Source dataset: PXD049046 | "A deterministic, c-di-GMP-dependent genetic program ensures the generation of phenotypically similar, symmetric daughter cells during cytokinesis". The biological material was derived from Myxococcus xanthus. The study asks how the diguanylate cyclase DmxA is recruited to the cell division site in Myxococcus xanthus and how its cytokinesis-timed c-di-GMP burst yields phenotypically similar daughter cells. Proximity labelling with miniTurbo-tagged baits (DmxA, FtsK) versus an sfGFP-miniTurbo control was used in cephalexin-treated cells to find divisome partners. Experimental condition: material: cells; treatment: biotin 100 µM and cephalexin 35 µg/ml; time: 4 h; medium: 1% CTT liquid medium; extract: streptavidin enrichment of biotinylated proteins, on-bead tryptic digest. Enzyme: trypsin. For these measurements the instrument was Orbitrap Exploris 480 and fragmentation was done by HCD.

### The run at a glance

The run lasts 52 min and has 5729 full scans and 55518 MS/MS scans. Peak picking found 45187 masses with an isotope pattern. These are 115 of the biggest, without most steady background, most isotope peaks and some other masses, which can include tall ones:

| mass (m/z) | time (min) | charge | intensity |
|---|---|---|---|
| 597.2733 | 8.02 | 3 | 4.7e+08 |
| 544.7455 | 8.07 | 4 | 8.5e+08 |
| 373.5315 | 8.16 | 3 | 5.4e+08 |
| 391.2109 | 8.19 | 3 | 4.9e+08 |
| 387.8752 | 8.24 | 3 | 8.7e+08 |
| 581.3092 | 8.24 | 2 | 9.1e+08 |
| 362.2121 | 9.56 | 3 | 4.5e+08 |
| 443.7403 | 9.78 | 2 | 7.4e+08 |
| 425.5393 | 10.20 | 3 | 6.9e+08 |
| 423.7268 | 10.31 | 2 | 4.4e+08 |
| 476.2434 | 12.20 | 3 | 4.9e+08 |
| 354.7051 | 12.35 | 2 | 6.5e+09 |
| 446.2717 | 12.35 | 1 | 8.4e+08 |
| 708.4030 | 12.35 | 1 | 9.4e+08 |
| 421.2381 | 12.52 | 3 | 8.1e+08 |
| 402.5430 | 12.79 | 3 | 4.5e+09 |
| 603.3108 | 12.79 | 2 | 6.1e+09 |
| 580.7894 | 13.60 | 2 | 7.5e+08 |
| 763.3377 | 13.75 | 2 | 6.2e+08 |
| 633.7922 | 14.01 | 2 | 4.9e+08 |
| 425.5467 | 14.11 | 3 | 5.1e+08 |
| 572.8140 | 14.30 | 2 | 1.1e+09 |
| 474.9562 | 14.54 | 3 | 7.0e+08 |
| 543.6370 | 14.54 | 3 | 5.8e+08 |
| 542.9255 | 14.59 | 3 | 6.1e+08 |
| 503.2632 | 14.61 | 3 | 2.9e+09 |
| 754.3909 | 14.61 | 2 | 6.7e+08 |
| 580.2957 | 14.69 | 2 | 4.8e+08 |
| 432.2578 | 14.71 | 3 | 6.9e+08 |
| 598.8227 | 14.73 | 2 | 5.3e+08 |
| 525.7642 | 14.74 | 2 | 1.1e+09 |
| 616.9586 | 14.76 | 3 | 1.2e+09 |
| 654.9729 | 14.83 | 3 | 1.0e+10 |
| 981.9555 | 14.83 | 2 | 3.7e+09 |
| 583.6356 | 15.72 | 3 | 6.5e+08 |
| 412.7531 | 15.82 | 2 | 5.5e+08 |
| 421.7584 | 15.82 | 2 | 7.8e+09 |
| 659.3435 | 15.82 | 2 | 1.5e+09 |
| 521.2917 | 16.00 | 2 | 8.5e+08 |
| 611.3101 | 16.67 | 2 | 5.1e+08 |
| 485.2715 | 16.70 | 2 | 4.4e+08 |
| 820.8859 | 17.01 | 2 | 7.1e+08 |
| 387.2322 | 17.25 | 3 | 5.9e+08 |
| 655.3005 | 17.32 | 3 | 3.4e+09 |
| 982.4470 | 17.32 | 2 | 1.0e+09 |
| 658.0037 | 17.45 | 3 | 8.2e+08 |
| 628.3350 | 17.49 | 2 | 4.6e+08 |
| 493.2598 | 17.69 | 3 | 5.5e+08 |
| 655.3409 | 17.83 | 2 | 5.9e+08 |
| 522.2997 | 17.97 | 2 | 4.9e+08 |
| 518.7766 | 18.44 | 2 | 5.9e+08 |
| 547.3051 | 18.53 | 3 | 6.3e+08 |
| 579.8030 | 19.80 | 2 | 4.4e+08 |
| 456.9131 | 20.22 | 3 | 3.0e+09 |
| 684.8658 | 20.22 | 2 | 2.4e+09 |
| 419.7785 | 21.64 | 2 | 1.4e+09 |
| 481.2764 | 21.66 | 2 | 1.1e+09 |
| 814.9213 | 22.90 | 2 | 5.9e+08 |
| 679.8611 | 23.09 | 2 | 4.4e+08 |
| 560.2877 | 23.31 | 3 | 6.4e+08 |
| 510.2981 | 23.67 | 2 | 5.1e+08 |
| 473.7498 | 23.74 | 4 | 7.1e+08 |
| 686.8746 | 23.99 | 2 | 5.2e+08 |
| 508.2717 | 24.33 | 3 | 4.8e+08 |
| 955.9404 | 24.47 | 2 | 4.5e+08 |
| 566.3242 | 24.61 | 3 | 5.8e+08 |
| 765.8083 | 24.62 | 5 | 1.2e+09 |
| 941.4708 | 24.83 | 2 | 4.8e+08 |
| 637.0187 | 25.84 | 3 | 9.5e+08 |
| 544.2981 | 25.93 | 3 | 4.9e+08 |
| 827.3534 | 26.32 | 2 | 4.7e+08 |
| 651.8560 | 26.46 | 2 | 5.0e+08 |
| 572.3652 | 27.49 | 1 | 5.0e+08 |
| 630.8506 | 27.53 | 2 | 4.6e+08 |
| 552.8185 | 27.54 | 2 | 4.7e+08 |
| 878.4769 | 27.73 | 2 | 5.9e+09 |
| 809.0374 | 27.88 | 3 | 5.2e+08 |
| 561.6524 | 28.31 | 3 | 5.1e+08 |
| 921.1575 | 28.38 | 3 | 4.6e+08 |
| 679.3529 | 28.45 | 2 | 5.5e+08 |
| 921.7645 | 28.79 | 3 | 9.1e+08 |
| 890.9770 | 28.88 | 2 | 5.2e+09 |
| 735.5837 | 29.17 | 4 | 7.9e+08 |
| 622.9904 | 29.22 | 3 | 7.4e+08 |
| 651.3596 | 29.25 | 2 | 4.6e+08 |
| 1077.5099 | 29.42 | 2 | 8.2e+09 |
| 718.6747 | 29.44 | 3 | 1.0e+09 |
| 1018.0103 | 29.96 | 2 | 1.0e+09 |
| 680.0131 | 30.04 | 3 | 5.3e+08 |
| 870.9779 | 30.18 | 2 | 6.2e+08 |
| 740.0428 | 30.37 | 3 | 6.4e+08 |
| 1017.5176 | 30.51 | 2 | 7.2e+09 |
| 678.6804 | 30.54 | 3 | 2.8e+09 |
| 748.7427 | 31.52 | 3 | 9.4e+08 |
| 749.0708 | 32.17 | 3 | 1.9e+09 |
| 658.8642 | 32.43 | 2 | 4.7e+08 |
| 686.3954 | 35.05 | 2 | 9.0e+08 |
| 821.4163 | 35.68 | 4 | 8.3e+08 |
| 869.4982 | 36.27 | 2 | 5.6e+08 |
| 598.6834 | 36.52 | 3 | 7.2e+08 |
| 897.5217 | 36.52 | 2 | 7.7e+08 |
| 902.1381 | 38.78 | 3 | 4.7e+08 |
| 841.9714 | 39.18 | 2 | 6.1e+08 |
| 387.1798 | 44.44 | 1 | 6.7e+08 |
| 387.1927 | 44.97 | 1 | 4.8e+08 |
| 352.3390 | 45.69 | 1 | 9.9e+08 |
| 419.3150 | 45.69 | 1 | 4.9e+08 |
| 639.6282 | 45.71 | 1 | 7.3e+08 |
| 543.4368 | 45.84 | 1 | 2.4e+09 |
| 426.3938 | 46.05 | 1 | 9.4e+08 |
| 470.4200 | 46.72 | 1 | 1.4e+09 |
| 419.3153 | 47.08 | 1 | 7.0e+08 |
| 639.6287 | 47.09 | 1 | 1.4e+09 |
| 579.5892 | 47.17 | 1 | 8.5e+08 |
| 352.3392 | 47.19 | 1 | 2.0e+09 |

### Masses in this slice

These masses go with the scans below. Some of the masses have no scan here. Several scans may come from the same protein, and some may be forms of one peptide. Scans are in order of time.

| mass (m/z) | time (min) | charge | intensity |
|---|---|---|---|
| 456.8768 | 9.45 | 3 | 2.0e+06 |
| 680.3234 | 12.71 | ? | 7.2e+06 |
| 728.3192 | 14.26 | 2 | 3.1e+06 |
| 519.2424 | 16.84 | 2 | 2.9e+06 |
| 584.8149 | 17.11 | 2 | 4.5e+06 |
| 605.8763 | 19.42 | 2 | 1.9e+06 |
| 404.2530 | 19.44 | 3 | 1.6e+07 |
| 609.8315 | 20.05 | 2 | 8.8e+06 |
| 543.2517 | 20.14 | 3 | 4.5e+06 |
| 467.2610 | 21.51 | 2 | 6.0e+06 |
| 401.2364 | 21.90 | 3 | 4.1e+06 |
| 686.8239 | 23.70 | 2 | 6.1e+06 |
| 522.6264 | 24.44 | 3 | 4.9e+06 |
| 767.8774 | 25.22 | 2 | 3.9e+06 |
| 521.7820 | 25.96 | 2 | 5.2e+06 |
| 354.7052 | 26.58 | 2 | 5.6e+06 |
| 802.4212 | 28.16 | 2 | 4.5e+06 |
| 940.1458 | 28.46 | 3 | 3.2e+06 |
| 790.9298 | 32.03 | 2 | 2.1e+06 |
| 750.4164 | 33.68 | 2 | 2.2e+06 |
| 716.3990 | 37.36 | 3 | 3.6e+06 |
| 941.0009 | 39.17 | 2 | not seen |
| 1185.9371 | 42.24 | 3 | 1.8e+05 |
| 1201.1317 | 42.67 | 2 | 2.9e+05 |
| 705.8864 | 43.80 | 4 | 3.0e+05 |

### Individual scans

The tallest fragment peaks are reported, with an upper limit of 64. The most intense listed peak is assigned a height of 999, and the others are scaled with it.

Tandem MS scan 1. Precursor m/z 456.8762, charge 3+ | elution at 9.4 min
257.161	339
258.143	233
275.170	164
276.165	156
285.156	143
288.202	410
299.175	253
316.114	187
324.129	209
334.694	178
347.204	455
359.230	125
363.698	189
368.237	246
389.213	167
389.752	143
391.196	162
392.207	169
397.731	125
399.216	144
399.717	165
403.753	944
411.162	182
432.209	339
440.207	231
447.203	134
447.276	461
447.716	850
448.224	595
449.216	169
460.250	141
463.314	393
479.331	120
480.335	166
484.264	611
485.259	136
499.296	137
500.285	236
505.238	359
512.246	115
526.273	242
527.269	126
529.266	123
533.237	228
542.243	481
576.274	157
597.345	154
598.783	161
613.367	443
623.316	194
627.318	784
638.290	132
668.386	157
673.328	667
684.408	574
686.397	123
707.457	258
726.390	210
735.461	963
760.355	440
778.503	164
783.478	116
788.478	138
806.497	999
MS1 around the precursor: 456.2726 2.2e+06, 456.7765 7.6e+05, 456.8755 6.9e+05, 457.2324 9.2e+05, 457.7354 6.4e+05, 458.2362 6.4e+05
Candidate: DGLDAHSPANTDR
Confidence: 99%
Protein: Uncharacterized protein (Q8VQY6)
Fragment annotation: 673.328 (y6+), 542.243 (y10++), 760.355 (y7+), 505.238 (y4+), 258.143 (a3+), 440.207 (y8-H2O++), 533.237 (y10-H2O++), 449.216 (y8++), 391.196 (y3+), 598.783 (y11++), 576.274 (y5+)

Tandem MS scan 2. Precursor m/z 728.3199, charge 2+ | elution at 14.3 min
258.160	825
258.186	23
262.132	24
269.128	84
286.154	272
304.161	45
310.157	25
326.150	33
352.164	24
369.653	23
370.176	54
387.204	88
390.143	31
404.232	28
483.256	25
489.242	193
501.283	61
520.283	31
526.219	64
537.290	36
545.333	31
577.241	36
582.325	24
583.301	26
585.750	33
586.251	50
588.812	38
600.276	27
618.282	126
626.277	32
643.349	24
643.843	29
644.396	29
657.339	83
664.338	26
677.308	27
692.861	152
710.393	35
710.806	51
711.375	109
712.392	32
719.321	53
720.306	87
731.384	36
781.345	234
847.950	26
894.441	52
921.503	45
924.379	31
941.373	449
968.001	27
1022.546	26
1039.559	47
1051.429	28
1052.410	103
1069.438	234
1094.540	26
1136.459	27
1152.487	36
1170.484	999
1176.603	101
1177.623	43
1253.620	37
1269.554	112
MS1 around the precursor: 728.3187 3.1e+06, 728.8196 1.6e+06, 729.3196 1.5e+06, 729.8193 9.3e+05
Candidate: WVTQC[+57.0215]YEGQER
Confidence: 99%
Protein: Uncharacterized protein (Q8VQY6)
Fragment annotation: 1170.484 (y9+), 258.160 (a2+), 941.373 (y7+), 286.154 (b2+), 781.345 (y6+), 1069.438 (y8+), 489.242 (y4+), 618.282 (y5+), 1269.554 (y10+), 1052.410 (y8-NH3+), 387.204 (b3+), 526.219 (y8-H2O++), 719.321 (prec-H2O++), 304.161 (y2+), 577.241 (y9-NH3++), 1152.487 (b9+), 585.750 (y9++), 626.277 (y10-H2O++), 390.143 (TQC[+57.0215] internal), 1051.429 (y8-H2O+), 600.276 (y5-H2O+)

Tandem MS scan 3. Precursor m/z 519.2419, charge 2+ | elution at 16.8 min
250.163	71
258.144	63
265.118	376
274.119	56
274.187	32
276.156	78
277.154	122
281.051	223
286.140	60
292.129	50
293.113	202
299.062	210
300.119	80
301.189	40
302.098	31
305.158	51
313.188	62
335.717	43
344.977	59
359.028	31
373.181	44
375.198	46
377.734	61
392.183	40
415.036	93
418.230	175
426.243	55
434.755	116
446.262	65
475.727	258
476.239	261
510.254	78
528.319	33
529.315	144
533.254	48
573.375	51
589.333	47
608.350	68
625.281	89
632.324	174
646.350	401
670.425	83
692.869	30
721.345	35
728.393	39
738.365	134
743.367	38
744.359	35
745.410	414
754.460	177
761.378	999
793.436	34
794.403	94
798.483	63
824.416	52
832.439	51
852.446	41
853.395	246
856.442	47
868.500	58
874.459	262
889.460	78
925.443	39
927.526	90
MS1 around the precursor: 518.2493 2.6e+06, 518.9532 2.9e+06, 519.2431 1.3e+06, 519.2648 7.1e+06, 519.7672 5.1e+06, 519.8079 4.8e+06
Candidate: SPDLDSFEK
Confidence: 90%
Protein: Protein GrpE (grpE, P95333)
Fragment annotation: 475.727 (y8++), 853.395 (y7+), 738.365 (y6+), 625.281 (y5+), 300.119 (b3+), 510.254 (y4+), 276.156 (y2+), 258.144 (y2-H2O+), 721.345 (y6-NH3+)
Apparently also in the isolation window: YLDGLTAER (2+, m/z 519.27): 277.154 (b2+), 375.198 (y3+), 392.183 (b3+), 589.333 (y5+), 646.350 (y6+), 761.378 (y7+), 874.459 (y8+)

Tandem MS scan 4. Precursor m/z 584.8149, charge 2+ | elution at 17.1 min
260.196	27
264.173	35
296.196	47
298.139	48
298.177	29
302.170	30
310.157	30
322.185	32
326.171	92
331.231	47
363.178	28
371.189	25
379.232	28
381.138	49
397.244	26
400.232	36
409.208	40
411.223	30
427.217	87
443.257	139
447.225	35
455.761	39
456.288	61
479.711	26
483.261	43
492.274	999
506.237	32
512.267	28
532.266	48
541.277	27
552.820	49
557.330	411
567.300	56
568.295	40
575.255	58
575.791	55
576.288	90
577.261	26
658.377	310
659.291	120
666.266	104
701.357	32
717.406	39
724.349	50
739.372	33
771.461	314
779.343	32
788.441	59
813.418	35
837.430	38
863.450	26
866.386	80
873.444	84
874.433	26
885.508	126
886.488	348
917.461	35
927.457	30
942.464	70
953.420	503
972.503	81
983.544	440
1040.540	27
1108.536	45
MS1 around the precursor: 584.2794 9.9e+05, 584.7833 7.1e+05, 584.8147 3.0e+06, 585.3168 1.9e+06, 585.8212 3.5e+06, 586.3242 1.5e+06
Candidate: ANPDITPEALK
Confidence: 99%
Protein: Uncharacterized protein (Q8VQY6)
Fragment annotation: 492.274 (y9++), 983.544 (y9+), 557.330 (y5+), 886.488 (y8+), 771.461 (y7+), 658.377 (y6+), 326.171 (PDI internal), 427.217 (PDIT internal), 381.138 (b4-NH3+), 298.139 (PEA internal), 331.231 (y3+), 411.223 (PEAL internal), 260.196 (y2+)

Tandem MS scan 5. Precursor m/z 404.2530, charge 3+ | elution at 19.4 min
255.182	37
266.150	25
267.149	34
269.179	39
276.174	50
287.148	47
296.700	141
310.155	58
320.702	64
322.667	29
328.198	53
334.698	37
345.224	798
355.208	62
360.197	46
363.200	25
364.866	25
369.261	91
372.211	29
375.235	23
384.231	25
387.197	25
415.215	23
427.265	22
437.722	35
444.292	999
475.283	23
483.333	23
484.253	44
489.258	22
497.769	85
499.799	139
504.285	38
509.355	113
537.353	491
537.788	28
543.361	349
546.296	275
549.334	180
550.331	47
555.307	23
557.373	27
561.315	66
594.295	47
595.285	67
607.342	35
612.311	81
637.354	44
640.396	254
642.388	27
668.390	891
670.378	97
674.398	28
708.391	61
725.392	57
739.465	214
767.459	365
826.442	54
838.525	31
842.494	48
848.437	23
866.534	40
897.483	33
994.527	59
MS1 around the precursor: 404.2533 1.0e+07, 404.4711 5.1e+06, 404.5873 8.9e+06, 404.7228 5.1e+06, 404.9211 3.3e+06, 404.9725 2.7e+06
Candidate: LVRPAMVVVAR
Confidence: 99%
Protein: Protein GrpE (grpE, P95333)
Fragment annotation: 444.292 (y4+), 668.390 (b6+), 345.224 (y3+), 537.353 (b5+), 767.459 (b7+), 543.361 (y5+), 640.396 (a6+), 739.465 (a7+), 549.334 (y10++), 499.799 (y9++), 509.355 (a5+), 369.261 (b3+), 328.198 (y3-NH3+), 842.494 (y8+), 866.534 (b8+), 269.179 (b5++), 334.698 (b6++), 674.398 (y6+), 384.231 (b7++), 427.265 (y4-NH3+)
Apparently also in the isolation window: TFFKPPATLQEHAK (4+, m/z 404.47): 355.208 (y3+), 484.253 (y4+), 612.311 (y5+), 725.392 (y6+), 826.442 (y7+), 897.483 (y8+), 994.527 (y9+)

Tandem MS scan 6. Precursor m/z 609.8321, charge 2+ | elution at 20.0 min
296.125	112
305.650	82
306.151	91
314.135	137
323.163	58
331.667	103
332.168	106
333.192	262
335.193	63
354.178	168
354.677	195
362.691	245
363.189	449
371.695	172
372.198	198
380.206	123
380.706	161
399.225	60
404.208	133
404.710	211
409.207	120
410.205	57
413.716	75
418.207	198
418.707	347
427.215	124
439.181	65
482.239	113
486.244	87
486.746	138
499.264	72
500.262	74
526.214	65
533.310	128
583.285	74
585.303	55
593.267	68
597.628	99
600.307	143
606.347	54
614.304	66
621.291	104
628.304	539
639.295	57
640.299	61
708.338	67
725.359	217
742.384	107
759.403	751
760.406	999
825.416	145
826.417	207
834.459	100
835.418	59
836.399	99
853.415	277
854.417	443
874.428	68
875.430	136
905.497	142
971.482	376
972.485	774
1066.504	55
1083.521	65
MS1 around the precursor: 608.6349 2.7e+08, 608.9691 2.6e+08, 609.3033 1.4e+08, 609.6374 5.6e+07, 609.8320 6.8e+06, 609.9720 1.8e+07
Candidate: AEIADLATVTSK
Confidence: 90%
Protein: Peptidase, M4 (Thermolysin) family (MXAN_2754, Q1D8Q2)
Fragment annotation: 905.497 (y9+), 834.459 (y8+), 335.193 (y3+), 606.347 (y6+)
Apparently also in the isolation window: QVRDEPQPDPESIWK (3+, m/z 608.63): 333.192 (y2+), 499.264 (b4+), 533.310 (y4+), 628.304 (b5+), 725.359 (b6+), 759.403 (y6+), 853.415 (b7+), 874.428 (y7+), 971.482 (y8+)

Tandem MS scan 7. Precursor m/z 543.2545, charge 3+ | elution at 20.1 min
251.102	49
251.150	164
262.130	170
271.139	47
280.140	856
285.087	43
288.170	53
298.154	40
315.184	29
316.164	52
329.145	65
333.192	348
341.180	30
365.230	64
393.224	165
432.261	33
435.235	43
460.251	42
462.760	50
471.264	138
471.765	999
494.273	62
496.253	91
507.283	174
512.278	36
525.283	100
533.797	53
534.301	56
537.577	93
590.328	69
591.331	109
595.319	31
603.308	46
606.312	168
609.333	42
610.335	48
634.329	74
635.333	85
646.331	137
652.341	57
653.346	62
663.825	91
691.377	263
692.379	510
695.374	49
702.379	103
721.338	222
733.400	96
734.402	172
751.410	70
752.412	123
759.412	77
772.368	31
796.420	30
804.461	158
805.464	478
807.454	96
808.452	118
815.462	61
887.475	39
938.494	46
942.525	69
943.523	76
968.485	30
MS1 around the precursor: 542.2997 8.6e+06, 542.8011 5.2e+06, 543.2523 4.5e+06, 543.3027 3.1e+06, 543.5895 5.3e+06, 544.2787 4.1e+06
Candidate: WDDSRPEFVSAYR
Confidence: 90%
Protein: HEXXH motif domain-containing protein (BHS09_25925, A0AAE6G3S7)
Fragment annotation: 721.338 (y12++), 606.312 (y10++), 537.577 (prec-NH3+++), 496.253 (y4+), 663.825 (y11++), 595.319 (y5+), 968.485 (y8+)
Apparently also in the isolation window: AAGAIVEEIGR (2+, m/z 543.30): 271.139 (b4+), 603.308 (y5+), 702.379 (y6+), 815.462 (y7+), 943.523 (y9+)

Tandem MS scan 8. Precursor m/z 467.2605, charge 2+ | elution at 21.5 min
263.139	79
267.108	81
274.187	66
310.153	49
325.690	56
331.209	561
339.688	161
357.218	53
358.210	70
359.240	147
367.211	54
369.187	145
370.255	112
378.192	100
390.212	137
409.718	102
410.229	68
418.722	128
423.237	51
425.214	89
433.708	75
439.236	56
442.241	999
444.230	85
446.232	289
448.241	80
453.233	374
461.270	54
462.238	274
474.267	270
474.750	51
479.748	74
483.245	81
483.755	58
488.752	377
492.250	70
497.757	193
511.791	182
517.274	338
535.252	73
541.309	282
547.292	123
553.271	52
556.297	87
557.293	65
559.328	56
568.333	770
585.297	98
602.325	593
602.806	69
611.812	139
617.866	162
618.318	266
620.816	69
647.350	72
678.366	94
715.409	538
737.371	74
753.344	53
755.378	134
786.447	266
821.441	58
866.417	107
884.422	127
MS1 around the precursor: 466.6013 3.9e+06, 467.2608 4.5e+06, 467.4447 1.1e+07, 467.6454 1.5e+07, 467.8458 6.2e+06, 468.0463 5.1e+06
Candidate: FAIQDAIR
Confidence: 99%
Protein: Uncharacterized protein (Q8VQY6)
Fragment annotation: 442.241 (b4-H2O+), 602.325 (y5+), 715.409 (y6+), 474.267 (y4+), 786.447 (y7+), 359.240 (y3+), 585.297 (y5-NH3+), 358.210 (y6++)
Apparently also in the isolation window: RGIDVHTGSAVEKVEHTADGVR (5+, m/z 467.44): 274.187 (y2+), 331.209 (y3+), 446.232 (y4+), 517.274 (y5+), 541.309 (b5+), 618.318 (y6+), 678.366 (b6+), 755.378 (y7+), 884.422 (y8+)

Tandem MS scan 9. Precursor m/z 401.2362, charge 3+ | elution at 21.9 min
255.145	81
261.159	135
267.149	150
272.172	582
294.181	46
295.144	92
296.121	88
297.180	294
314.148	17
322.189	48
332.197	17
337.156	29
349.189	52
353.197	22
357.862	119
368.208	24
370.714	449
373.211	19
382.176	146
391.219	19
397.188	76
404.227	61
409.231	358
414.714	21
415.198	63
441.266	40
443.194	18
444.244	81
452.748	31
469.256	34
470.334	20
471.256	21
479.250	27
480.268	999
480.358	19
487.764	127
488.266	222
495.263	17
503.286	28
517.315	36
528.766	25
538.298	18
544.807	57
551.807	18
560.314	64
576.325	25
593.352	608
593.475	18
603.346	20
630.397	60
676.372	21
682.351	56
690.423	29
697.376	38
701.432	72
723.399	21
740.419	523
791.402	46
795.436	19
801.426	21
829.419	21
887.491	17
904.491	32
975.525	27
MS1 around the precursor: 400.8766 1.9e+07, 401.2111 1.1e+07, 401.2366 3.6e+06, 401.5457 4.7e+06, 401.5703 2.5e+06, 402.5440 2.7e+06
Candidate: LLALDRPEFK
Confidence: 90%
Protein: HEXXH motif domain-containing protein (BHS09_25925, A0AAE6G3S7)
Fragment annotation: 488.266 (y8++), 544.807 (y9++), 294.181 (y2+), 791.402 (y6+), 904.491 (y7+), 452.748 (y7++), 975.525 (y8+), 676.372 (y5+)
Apparently also in the isolation window: EPSFFLAHPR (3+, m/z 400.88): 272.172 (y2+), 409.231 (y3+), 480.268 (y4+), 593.352 (y5+), 740.419 (y6+), 887.491 (y7+)

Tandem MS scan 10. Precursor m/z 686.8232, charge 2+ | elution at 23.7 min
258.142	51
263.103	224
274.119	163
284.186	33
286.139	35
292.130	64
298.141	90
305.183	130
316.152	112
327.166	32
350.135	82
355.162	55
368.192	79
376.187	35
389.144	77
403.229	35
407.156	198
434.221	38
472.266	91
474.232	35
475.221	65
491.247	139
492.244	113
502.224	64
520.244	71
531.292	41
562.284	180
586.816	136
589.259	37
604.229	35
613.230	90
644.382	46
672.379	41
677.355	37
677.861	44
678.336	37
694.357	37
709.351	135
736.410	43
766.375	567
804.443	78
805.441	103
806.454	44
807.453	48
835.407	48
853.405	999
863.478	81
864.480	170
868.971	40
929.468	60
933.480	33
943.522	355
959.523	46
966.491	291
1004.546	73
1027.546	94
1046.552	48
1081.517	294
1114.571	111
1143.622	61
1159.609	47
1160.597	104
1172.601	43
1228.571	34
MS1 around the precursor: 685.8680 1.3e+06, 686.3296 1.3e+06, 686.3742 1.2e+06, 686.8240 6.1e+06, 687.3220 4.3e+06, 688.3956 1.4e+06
Candidate: GSFDLSGFAGESAK
Confidence: 99%
Protein: Peptidase, M4 (Thermolysin) family (MXAN_2754, Q1D8Q2)
Fragment annotation: 853.405 (y9+), 766.375 (y8+), 1081.517 (y11+), 966.491 (y10+), 263.103 (FD internal), 407.156 (b4+), 562.284 (y6+), 274.119 (b3-H2O+), 491.247 (y5+), 709.351 (y7+), 305.183 (y3+), 492.244 (a5+), 316.152 (DLS internal), 298.141 (DLS-H2O internal), 350.135 (SFD internal), 389.144 (b4-H2O+), 520.244 (b5+), 292.130 (b3+), 434.221 (y4+), 589.259 (b6-H2O+), 376.187 (FDL internal)
Apparently also in the isolation window: VLNSDSILQIDR (2+, m/z 686.87): 403.229 (y3+), 531.292 (y4+), 959.523 (y8+), 1046.552 (y9+), 1160.597 (y10+)

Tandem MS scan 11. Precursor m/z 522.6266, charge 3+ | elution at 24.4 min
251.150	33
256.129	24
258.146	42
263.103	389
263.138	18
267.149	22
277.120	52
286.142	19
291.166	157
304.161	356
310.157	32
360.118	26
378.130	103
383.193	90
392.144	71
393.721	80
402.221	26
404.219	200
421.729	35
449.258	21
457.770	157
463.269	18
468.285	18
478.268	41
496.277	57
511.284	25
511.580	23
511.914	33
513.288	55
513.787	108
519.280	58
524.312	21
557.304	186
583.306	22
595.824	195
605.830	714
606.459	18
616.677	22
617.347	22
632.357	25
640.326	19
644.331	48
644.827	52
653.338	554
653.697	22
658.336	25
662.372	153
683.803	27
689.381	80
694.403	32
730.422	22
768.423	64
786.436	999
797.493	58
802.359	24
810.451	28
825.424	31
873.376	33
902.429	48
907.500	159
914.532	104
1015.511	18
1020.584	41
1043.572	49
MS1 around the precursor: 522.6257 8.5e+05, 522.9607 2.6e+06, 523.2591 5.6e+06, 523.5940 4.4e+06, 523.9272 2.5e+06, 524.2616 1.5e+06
Candidate: EILPSALGPLRDER
Confidence: 99%
Protein: Uncharacterized protein (Q8VQY6)
Fragment annotation: 605.830 (y11++), 304.161 (y2+), 404.219 (y11+++), 557.304 (y10++), 662.372 (y12++), 513.787 (y9++), 478.268 (y8++), 421.729 (y7++), 825.424 (y7-NH3+), 256.129 (PSA internal)
Apparently also in the isolation window: DFDFEKPGLDISGK (3+, m/z 523.26): 263.103 (b2+), 291.166 (y3+), 378.130 (b3+), 519.280 (y5+), 632.357 (y6+), 689.381 (y7+), 786.436 (y8+), 914.532 (y9+), 1043.572 (y10+)

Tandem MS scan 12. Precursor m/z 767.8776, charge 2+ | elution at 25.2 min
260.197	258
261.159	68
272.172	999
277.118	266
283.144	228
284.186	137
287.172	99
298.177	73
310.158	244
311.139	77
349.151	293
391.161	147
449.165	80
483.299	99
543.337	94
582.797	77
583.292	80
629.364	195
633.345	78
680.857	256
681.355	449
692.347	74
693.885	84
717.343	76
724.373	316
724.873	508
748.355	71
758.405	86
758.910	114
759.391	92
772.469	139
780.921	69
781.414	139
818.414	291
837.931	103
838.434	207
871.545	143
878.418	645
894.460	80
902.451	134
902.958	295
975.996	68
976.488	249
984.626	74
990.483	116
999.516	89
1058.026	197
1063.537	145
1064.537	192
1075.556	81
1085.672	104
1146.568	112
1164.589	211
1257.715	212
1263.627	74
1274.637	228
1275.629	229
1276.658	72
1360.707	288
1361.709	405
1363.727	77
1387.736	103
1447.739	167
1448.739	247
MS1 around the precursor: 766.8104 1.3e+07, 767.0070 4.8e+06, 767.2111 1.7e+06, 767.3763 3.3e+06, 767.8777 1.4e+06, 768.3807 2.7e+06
Candidate: GFSAK[+226.0776]GQVFDPR
Confidence: 35%
Protein: Protein GrpE (grpE, P95333), if the peptide is right
Fragment annotation: 272.172 (y2+), 818.414 (y7+), 633.345 (y5+), 717.343 (b5+)

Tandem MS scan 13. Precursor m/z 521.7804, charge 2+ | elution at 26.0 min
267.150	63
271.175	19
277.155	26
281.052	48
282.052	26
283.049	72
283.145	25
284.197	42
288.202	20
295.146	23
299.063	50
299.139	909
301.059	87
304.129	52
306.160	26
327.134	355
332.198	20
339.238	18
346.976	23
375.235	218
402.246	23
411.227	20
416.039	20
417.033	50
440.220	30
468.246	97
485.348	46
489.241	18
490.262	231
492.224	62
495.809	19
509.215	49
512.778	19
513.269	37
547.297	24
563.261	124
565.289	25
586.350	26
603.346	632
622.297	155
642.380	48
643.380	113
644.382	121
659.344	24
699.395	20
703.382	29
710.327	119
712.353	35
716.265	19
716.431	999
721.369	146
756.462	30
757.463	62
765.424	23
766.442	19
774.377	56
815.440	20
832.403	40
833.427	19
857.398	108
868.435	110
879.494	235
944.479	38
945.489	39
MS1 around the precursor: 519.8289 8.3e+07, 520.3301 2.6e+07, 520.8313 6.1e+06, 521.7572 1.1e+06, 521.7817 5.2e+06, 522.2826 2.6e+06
Candidate: YYILDSLR
Confidence: 99%
Protein: Uncharacterized protein (Q8VQY6)
Fragment annotation: 716.431 (y6+), 299.139 (a2+), 603.346 (y5+), 327.134 (b2+), 879.494 (y7+), 490.262 (y4+), 375.235 (y3+), 513.269 (prec-NH3++), 440.220 (b3+), 277.155 (YI internal), 288.202 (y2+), 271.175 (y2-NH3+), 512.778 (prec-H2O++)

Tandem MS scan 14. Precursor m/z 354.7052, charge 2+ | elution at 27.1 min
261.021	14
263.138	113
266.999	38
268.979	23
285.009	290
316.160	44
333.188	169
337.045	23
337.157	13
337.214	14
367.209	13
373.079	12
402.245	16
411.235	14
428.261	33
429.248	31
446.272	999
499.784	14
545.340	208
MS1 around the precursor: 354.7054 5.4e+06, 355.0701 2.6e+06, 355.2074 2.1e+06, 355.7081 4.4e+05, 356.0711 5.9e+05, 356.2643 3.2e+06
Candidate: unidentified

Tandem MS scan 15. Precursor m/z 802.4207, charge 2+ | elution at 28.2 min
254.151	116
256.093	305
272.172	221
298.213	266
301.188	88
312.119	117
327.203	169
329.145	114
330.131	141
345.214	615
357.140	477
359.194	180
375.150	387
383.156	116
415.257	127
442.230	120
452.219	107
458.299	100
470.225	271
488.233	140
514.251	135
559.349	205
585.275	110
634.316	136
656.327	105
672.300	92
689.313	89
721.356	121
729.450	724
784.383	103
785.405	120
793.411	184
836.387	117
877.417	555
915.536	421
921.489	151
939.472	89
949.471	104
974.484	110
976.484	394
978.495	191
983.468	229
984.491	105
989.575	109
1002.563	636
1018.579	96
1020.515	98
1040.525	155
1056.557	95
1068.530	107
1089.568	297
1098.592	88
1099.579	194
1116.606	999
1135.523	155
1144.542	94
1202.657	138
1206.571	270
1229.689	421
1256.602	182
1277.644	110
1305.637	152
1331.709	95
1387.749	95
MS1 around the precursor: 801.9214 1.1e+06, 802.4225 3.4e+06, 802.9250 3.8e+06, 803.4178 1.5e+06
Candidate: DTGTLNSWGLTITPK
Confidence: 99%
Protein: Peptidase, M4 (Thermolysin) family (MXAN_2754, Q1D8Q2)
Fragment annotation: 1116.606 (y10+), 729.450 (y7+), 1002.563 (y9+), 345.214 (y3+), 357.140 (b4-H2O+), 915.536 (y8+), 1229.689 (y11+), 375.150 (b4+), 256.093 (b3-H2O+), 470.225 (b5-H2O+), 559.349 (y5+), 1099.579 (y10-NH3+), 793.411 (prec-H2O++), 327.203 (y3-H2O+), 488.233 (b5+), 458.299 (y4+), 1387.749 (y13+), 689.313 (b7+), 1098.592 (y10-H2O+)

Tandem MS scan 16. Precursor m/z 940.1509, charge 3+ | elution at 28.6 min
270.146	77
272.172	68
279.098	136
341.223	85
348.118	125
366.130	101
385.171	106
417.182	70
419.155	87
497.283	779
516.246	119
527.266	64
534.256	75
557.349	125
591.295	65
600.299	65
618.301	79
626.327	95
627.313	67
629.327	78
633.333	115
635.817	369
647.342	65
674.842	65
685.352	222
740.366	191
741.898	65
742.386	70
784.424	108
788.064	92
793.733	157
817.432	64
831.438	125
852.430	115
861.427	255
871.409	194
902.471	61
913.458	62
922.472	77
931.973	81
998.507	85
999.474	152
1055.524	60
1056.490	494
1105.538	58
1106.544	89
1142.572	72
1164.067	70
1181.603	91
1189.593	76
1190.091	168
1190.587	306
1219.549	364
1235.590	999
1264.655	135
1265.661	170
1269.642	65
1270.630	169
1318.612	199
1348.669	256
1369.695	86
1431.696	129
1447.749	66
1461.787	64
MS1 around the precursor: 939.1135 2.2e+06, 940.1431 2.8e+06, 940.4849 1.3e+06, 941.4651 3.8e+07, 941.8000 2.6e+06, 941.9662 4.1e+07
Candidate: unassigned

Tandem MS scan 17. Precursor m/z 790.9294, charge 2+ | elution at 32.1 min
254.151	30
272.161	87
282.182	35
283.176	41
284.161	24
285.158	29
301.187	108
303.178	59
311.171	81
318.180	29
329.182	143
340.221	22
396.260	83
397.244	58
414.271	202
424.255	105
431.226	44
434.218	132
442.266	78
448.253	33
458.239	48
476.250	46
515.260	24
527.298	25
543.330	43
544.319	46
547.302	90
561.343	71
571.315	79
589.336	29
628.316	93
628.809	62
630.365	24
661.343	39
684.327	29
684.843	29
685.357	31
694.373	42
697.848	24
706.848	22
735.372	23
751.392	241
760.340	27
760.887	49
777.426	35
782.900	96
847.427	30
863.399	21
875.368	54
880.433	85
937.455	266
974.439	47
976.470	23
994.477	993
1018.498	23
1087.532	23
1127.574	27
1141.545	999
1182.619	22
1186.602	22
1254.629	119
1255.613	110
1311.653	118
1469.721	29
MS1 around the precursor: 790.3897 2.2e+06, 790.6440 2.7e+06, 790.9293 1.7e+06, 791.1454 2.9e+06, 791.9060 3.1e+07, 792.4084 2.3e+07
Candidate: VLLPALVDMGGPENR
Confidence: 99%
Protein: HEXXH motif domain-containing protein (BHS09_25925, A0AAE6G3S7)
Fragment annotation: 1141.545 (y11-NH3+), 1255.613 (y12+), 628.316 (y12++), 875.368 (y8+), 974.439 (y9+), 282.182 (LPA internal), 684.843 (y13++), 760.340 (y7+), 515.260 (y4+), 1087.532 (y10+)
Apparently also in the isolation window: LGTGLFGGEGFIMQR (2+, m/z 791.91): 272.161 (b3+), 303.178 (y2+), 329.182 (b4+), 434.218 (y3+), 442.266 (b5+), 547.302 (y4+), 589.336 (b6+), 694.373 (y5+), 751.392 (y6+), 880.433 (y7+), 937.455 (y8+), 994.477 (y9+), 1254.629 (y11+), 1311.653 (y12+), 1469.721 (y14+)

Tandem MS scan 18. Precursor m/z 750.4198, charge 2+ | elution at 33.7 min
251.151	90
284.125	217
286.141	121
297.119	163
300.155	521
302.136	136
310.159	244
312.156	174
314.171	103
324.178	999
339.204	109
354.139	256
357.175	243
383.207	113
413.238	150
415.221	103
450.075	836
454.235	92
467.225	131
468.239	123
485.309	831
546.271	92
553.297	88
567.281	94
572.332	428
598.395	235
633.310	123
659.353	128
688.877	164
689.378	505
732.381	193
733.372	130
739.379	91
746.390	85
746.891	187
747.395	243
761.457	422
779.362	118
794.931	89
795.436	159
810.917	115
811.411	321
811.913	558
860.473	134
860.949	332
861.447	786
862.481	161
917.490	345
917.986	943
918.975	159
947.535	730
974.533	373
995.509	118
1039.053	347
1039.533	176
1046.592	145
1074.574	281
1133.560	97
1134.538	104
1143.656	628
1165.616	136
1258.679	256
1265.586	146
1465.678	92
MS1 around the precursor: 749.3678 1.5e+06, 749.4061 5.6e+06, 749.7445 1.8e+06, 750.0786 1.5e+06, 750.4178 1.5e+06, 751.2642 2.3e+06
Candidate: AAVDPVWYLPGIAK
Confidence: 99%
Protein: GTP cyclohydrolase II (BHS09_00545, A0AAF1D7Z3)
Fragment annotation: 485.309 (y5+), 947.535 (y8+), 1143.656 (y10+), 572.332 (y10++), 761.457 (y7+), 1258.679 (y11+), 357.175 (b4+), 598.395 (y6+), 312.156 (VDP internal), 1046.592 (y9+), 659.353 (PVWYL internal), 286.141 (AVD internal), 383.207 (PVW internal), 339.204 (PGIA internal), 454.235 (b5+), 546.271 (PVWY internal), 739.379 (b7+), 553.297 (b6+)

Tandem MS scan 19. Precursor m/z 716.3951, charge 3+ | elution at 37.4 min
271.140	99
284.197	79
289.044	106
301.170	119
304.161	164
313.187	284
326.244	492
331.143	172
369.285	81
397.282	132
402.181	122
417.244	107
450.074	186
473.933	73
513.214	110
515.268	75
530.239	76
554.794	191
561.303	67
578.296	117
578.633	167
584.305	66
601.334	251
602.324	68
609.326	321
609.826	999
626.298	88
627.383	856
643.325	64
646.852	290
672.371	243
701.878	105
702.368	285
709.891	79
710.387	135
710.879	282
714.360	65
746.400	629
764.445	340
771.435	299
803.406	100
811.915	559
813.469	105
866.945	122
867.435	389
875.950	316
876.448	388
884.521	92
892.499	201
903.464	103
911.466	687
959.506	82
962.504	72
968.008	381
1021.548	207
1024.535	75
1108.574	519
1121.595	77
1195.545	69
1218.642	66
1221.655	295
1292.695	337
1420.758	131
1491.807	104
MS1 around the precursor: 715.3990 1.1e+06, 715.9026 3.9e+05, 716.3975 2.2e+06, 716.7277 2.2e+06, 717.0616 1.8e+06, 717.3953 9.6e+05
Candidate: VLLAQMAQALSEQHPLIER
Confidence: 99%
Protein: HEXXH motif domain-containing protein (BHS09_25925, A0AAE6G3S7)
Fragment annotation: 627.383 (y5+), 911.466 (y16++), 746.400 (y13++), 811.915 (y14++), 1108.574 (y9+), 326.244 (b3+), 867.435 (y15-NH3++), 876.448 (y15++ M+1), 968.008 (y17++), 764.445 (y6+), 1292.695 (y11+), 875.950 (y15++), 1221.655 (y10+), 646.852 (y11++), 702.368 (y12-NH3++), 313.187 (LAQ internal), 710.879 (y12++), 1021.548 (y8+), 892.499 (y7+), 554.794 (y9++), 331.143 (AQM internal), 304.161 (y2+), 710.387 (prec-H2O+++), 397.282 (b4+), 1420.758 (y12+), 402.181 (AQMA internal), 866.945 (y15-H2O++), 417.244 (y3+), 701.878 (y12-H2O++), 1491.807 (y13+), 803.406 (y14-NH3++), 271.140 (AQA internal), 959.506 (y17-NH3++), 369.285 (a4+), 602.324 (y10-H2O++)

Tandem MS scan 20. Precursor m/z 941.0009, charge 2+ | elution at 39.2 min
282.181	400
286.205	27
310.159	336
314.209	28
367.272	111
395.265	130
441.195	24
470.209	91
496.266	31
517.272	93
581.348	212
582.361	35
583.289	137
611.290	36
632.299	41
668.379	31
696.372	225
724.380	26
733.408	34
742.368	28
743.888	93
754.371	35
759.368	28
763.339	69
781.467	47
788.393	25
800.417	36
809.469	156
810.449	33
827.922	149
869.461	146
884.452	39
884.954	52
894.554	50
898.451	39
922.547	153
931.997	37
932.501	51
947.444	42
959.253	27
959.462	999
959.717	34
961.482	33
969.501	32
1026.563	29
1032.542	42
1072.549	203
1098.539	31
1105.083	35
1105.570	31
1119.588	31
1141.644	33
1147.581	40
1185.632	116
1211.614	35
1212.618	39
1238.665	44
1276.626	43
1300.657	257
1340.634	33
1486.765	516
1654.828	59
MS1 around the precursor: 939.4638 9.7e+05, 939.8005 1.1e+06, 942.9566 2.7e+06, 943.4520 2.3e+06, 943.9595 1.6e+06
Candidate: LLK[+226.0776]DLLPVMDNLDR
Confidence: 90%
Protein: Protein GrpE (grpE, P95333)
Fragment annotation: 959.462 (y8+), 1300.657 (y11+), 696.372 (b4+), 581.348 (b3+), 1072.549 (y9+), 809.469 (b5+), 922.547 (b6+), 827.922 (y12++), 583.289 (LK[+226.0776]D internal), 1185.632 (y10+), 517.272 (y4+), 470.209 (K[+226.0776]D internal), 763.339 (y6+), 1654.828 (y12+), 884.954 (y13++ M+1), 932.501 (prec-NH3++), 894.554 (a6+), 781.467 (a5+), 632.299 (y5+), 884.452 (y13++), 931.997 (prec-H2O++), 668.379 (a4+)

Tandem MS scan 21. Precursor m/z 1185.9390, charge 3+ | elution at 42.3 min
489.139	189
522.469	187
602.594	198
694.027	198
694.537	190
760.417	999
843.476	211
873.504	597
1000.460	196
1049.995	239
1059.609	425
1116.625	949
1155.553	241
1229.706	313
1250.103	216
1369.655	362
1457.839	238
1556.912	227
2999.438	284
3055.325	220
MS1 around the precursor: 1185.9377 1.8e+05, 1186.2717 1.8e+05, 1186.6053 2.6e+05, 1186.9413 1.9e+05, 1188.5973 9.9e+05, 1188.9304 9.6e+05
Candidate: TQTSPTGQK[+226.0776]DVSTQQWVDLLGSVLPTQSVTK
Confidence: 30%
Protein: Uncharacterized protein (Q8VQY6), if the peptide is right
Fragment annotation: 760.417 (y7+), 1116.625 (y11+), 873.504 (y8+), 1059.609 (y10+), 1369.655 (b11+), 1229.706 (y12+), 1155.553 (b9+), 1049.995 (b17++), 1457.839 (y14+), 1556.912 (y15+), 1000.460 (b16++)

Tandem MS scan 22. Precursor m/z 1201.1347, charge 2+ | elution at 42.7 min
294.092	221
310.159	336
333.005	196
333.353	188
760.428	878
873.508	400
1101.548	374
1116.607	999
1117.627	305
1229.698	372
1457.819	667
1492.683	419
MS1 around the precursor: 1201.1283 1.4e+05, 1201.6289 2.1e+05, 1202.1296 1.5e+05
Candidate: DVSTQQWVDLLGSVLPTQSVTK
Confidence: 60%
Protein: Uncharacterized protein (Q8VQY6), if the peptide is right
Fragment annotation: 1116.607 (y11+), 760.428 (y7+), 1457.819 (y14+), 873.508 (y8+), 1229.698 (y12+)

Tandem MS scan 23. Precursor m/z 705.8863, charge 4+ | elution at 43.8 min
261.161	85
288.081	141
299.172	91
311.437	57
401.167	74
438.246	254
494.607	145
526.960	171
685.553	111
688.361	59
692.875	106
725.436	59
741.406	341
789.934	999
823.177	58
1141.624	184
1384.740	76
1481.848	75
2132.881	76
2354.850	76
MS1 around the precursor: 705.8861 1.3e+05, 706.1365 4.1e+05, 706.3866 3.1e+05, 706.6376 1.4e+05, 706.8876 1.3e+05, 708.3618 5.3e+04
Candidate: GDDLFLVAALNIPPPLMAAVQHVPHGK
Confidence: 60%
Protein: GAF domain-containing protein (HNV28_20560, A0A7Y4IKX0), if the peptide is right
Fragment annotation: 789.934 (y15++), 741.406 (y14++), 438.246 (y4+), 526.960 (y15+++), 494.607 (y14+++), 288.081 (b3+), 692.875 (y13++), 299.172 (ALN internal), 261.161 (LF internal), 1384.740 (y13+), 401.167 (b4+)

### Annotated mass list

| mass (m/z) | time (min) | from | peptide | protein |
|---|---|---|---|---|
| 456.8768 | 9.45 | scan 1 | DGLDAHSPANTDR | Uncharacterized protein (Q8VQY6) |
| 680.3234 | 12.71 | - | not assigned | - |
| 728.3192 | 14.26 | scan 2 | WVTQC[+57.0215]YEGQER | Uncharacterized protein (Q8VQY6) |
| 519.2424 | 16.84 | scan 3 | SPDLDSFEK | grpE |
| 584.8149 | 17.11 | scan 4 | ANPDITPEALK | Uncharacterized protein (Q8VQY6) |
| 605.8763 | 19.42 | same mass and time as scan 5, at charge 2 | LVRPAMVVVAR | grpE |
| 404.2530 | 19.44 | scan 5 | LVRPAMVVVAR | grpE |
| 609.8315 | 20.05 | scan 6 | AEIADLATVTSK | Peptidase, M4 (Thermolysin) family (Q1D8Q2) |
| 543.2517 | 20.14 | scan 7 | WDDSRPEFVSAYR | HEXXH motif domain-containing protein (A0AAE6G3S7) |
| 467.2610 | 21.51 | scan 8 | FAIQDAIR | Uncharacterized protein (Q8VQY6) |
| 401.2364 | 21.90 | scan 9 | LLALDRPEFK | HEXXH motif domain-containing protein (A0AAE6G3S7) |
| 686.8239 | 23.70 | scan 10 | GSFDLSGFAGESAK | Peptidase, M4 (Thermolysin) family (Q1D8Q2) |
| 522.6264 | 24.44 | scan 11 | EILPSALGPLRDER | Uncharacterized protein (Q8VQY6) |
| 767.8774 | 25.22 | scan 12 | GFSAK[+226.0776]GQVFDPR (only a guess) | grpE, if the peptide is right |
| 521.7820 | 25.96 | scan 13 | YYILDSLR | Uncharacterized protein (Q8VQY6) |
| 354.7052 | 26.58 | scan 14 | not assigned | - |
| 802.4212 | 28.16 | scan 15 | DTGTLNSWGLTITPK | Peptidase, M4 (Thermolysin) family (Q1D8Q2) |
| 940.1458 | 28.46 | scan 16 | not assigned | - |
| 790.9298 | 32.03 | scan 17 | VLLPALVDMGGPENR | HEXXH motif domain-containing protein (A0AAE6G3S7) |
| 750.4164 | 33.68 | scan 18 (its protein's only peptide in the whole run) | AAVDPVWYLPGIAK | GTP cyclohydrolase II (A0AAF1D7Z3) (rests on one peptide) |
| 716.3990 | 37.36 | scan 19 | VLLAQMAQALSEQHPLIER | HEXXH motif domain-containing protein (A0AAE6G3S7) |
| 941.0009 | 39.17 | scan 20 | LLK[+226.0776]DLLPVMDNLDR | grpE |
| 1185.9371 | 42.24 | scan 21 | TQTSPTGQK[+226.0776]DVSTQQWVDLLGSVLPTQSVTK (only a guess) | Uncharacterized protein (Q8VQY6), if the peptide is right |
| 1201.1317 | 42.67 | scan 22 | DVSTQQWVDLLGSVLPTQSVTK (uncertain) | Uncharacterized protein (Q8VQY6), if the peptide is right |
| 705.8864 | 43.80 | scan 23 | GDDLFLVAALNIPPPLMAAVQHVPHGK (uncertain) | GAF domain-containing protein (A0A7Y4IKX0), if the peptide is right |

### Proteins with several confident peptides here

- Scans 1, 2, 4, 8, 11 and 13: 6 peptides of Uncharacterized protein (Q8VQY6). These scans cover residues 71-84, 143-155, 307-317, 337-355 and 496-503 of its 509 residues. Scans 21 and 22 may belong here too.
- Scans 3, 5 and 20: 3 peptides of Protein GrpE (grpE, P95333). These scans cover residues 112-125, 133-141 and 204-214 of its 255 residues. Scan 12 may belong here too.
- Scans 6, 10 and 15: 3 peptides of Peptidase, M4 (Thermolysin) family (MXAN_2754, Q1D8Q2). These scans cover residues 285-296, 349-362 and 376-390 of its 725 residues.
- Scans 7, 9, 17 and 19: 4 peptides of HEXXH motif domain-containing protein (BHS09_25925, A0AAE6G3S7). These scans cover residues 257-271, 321-333, 357-366 and 400-418 of its 473 residues.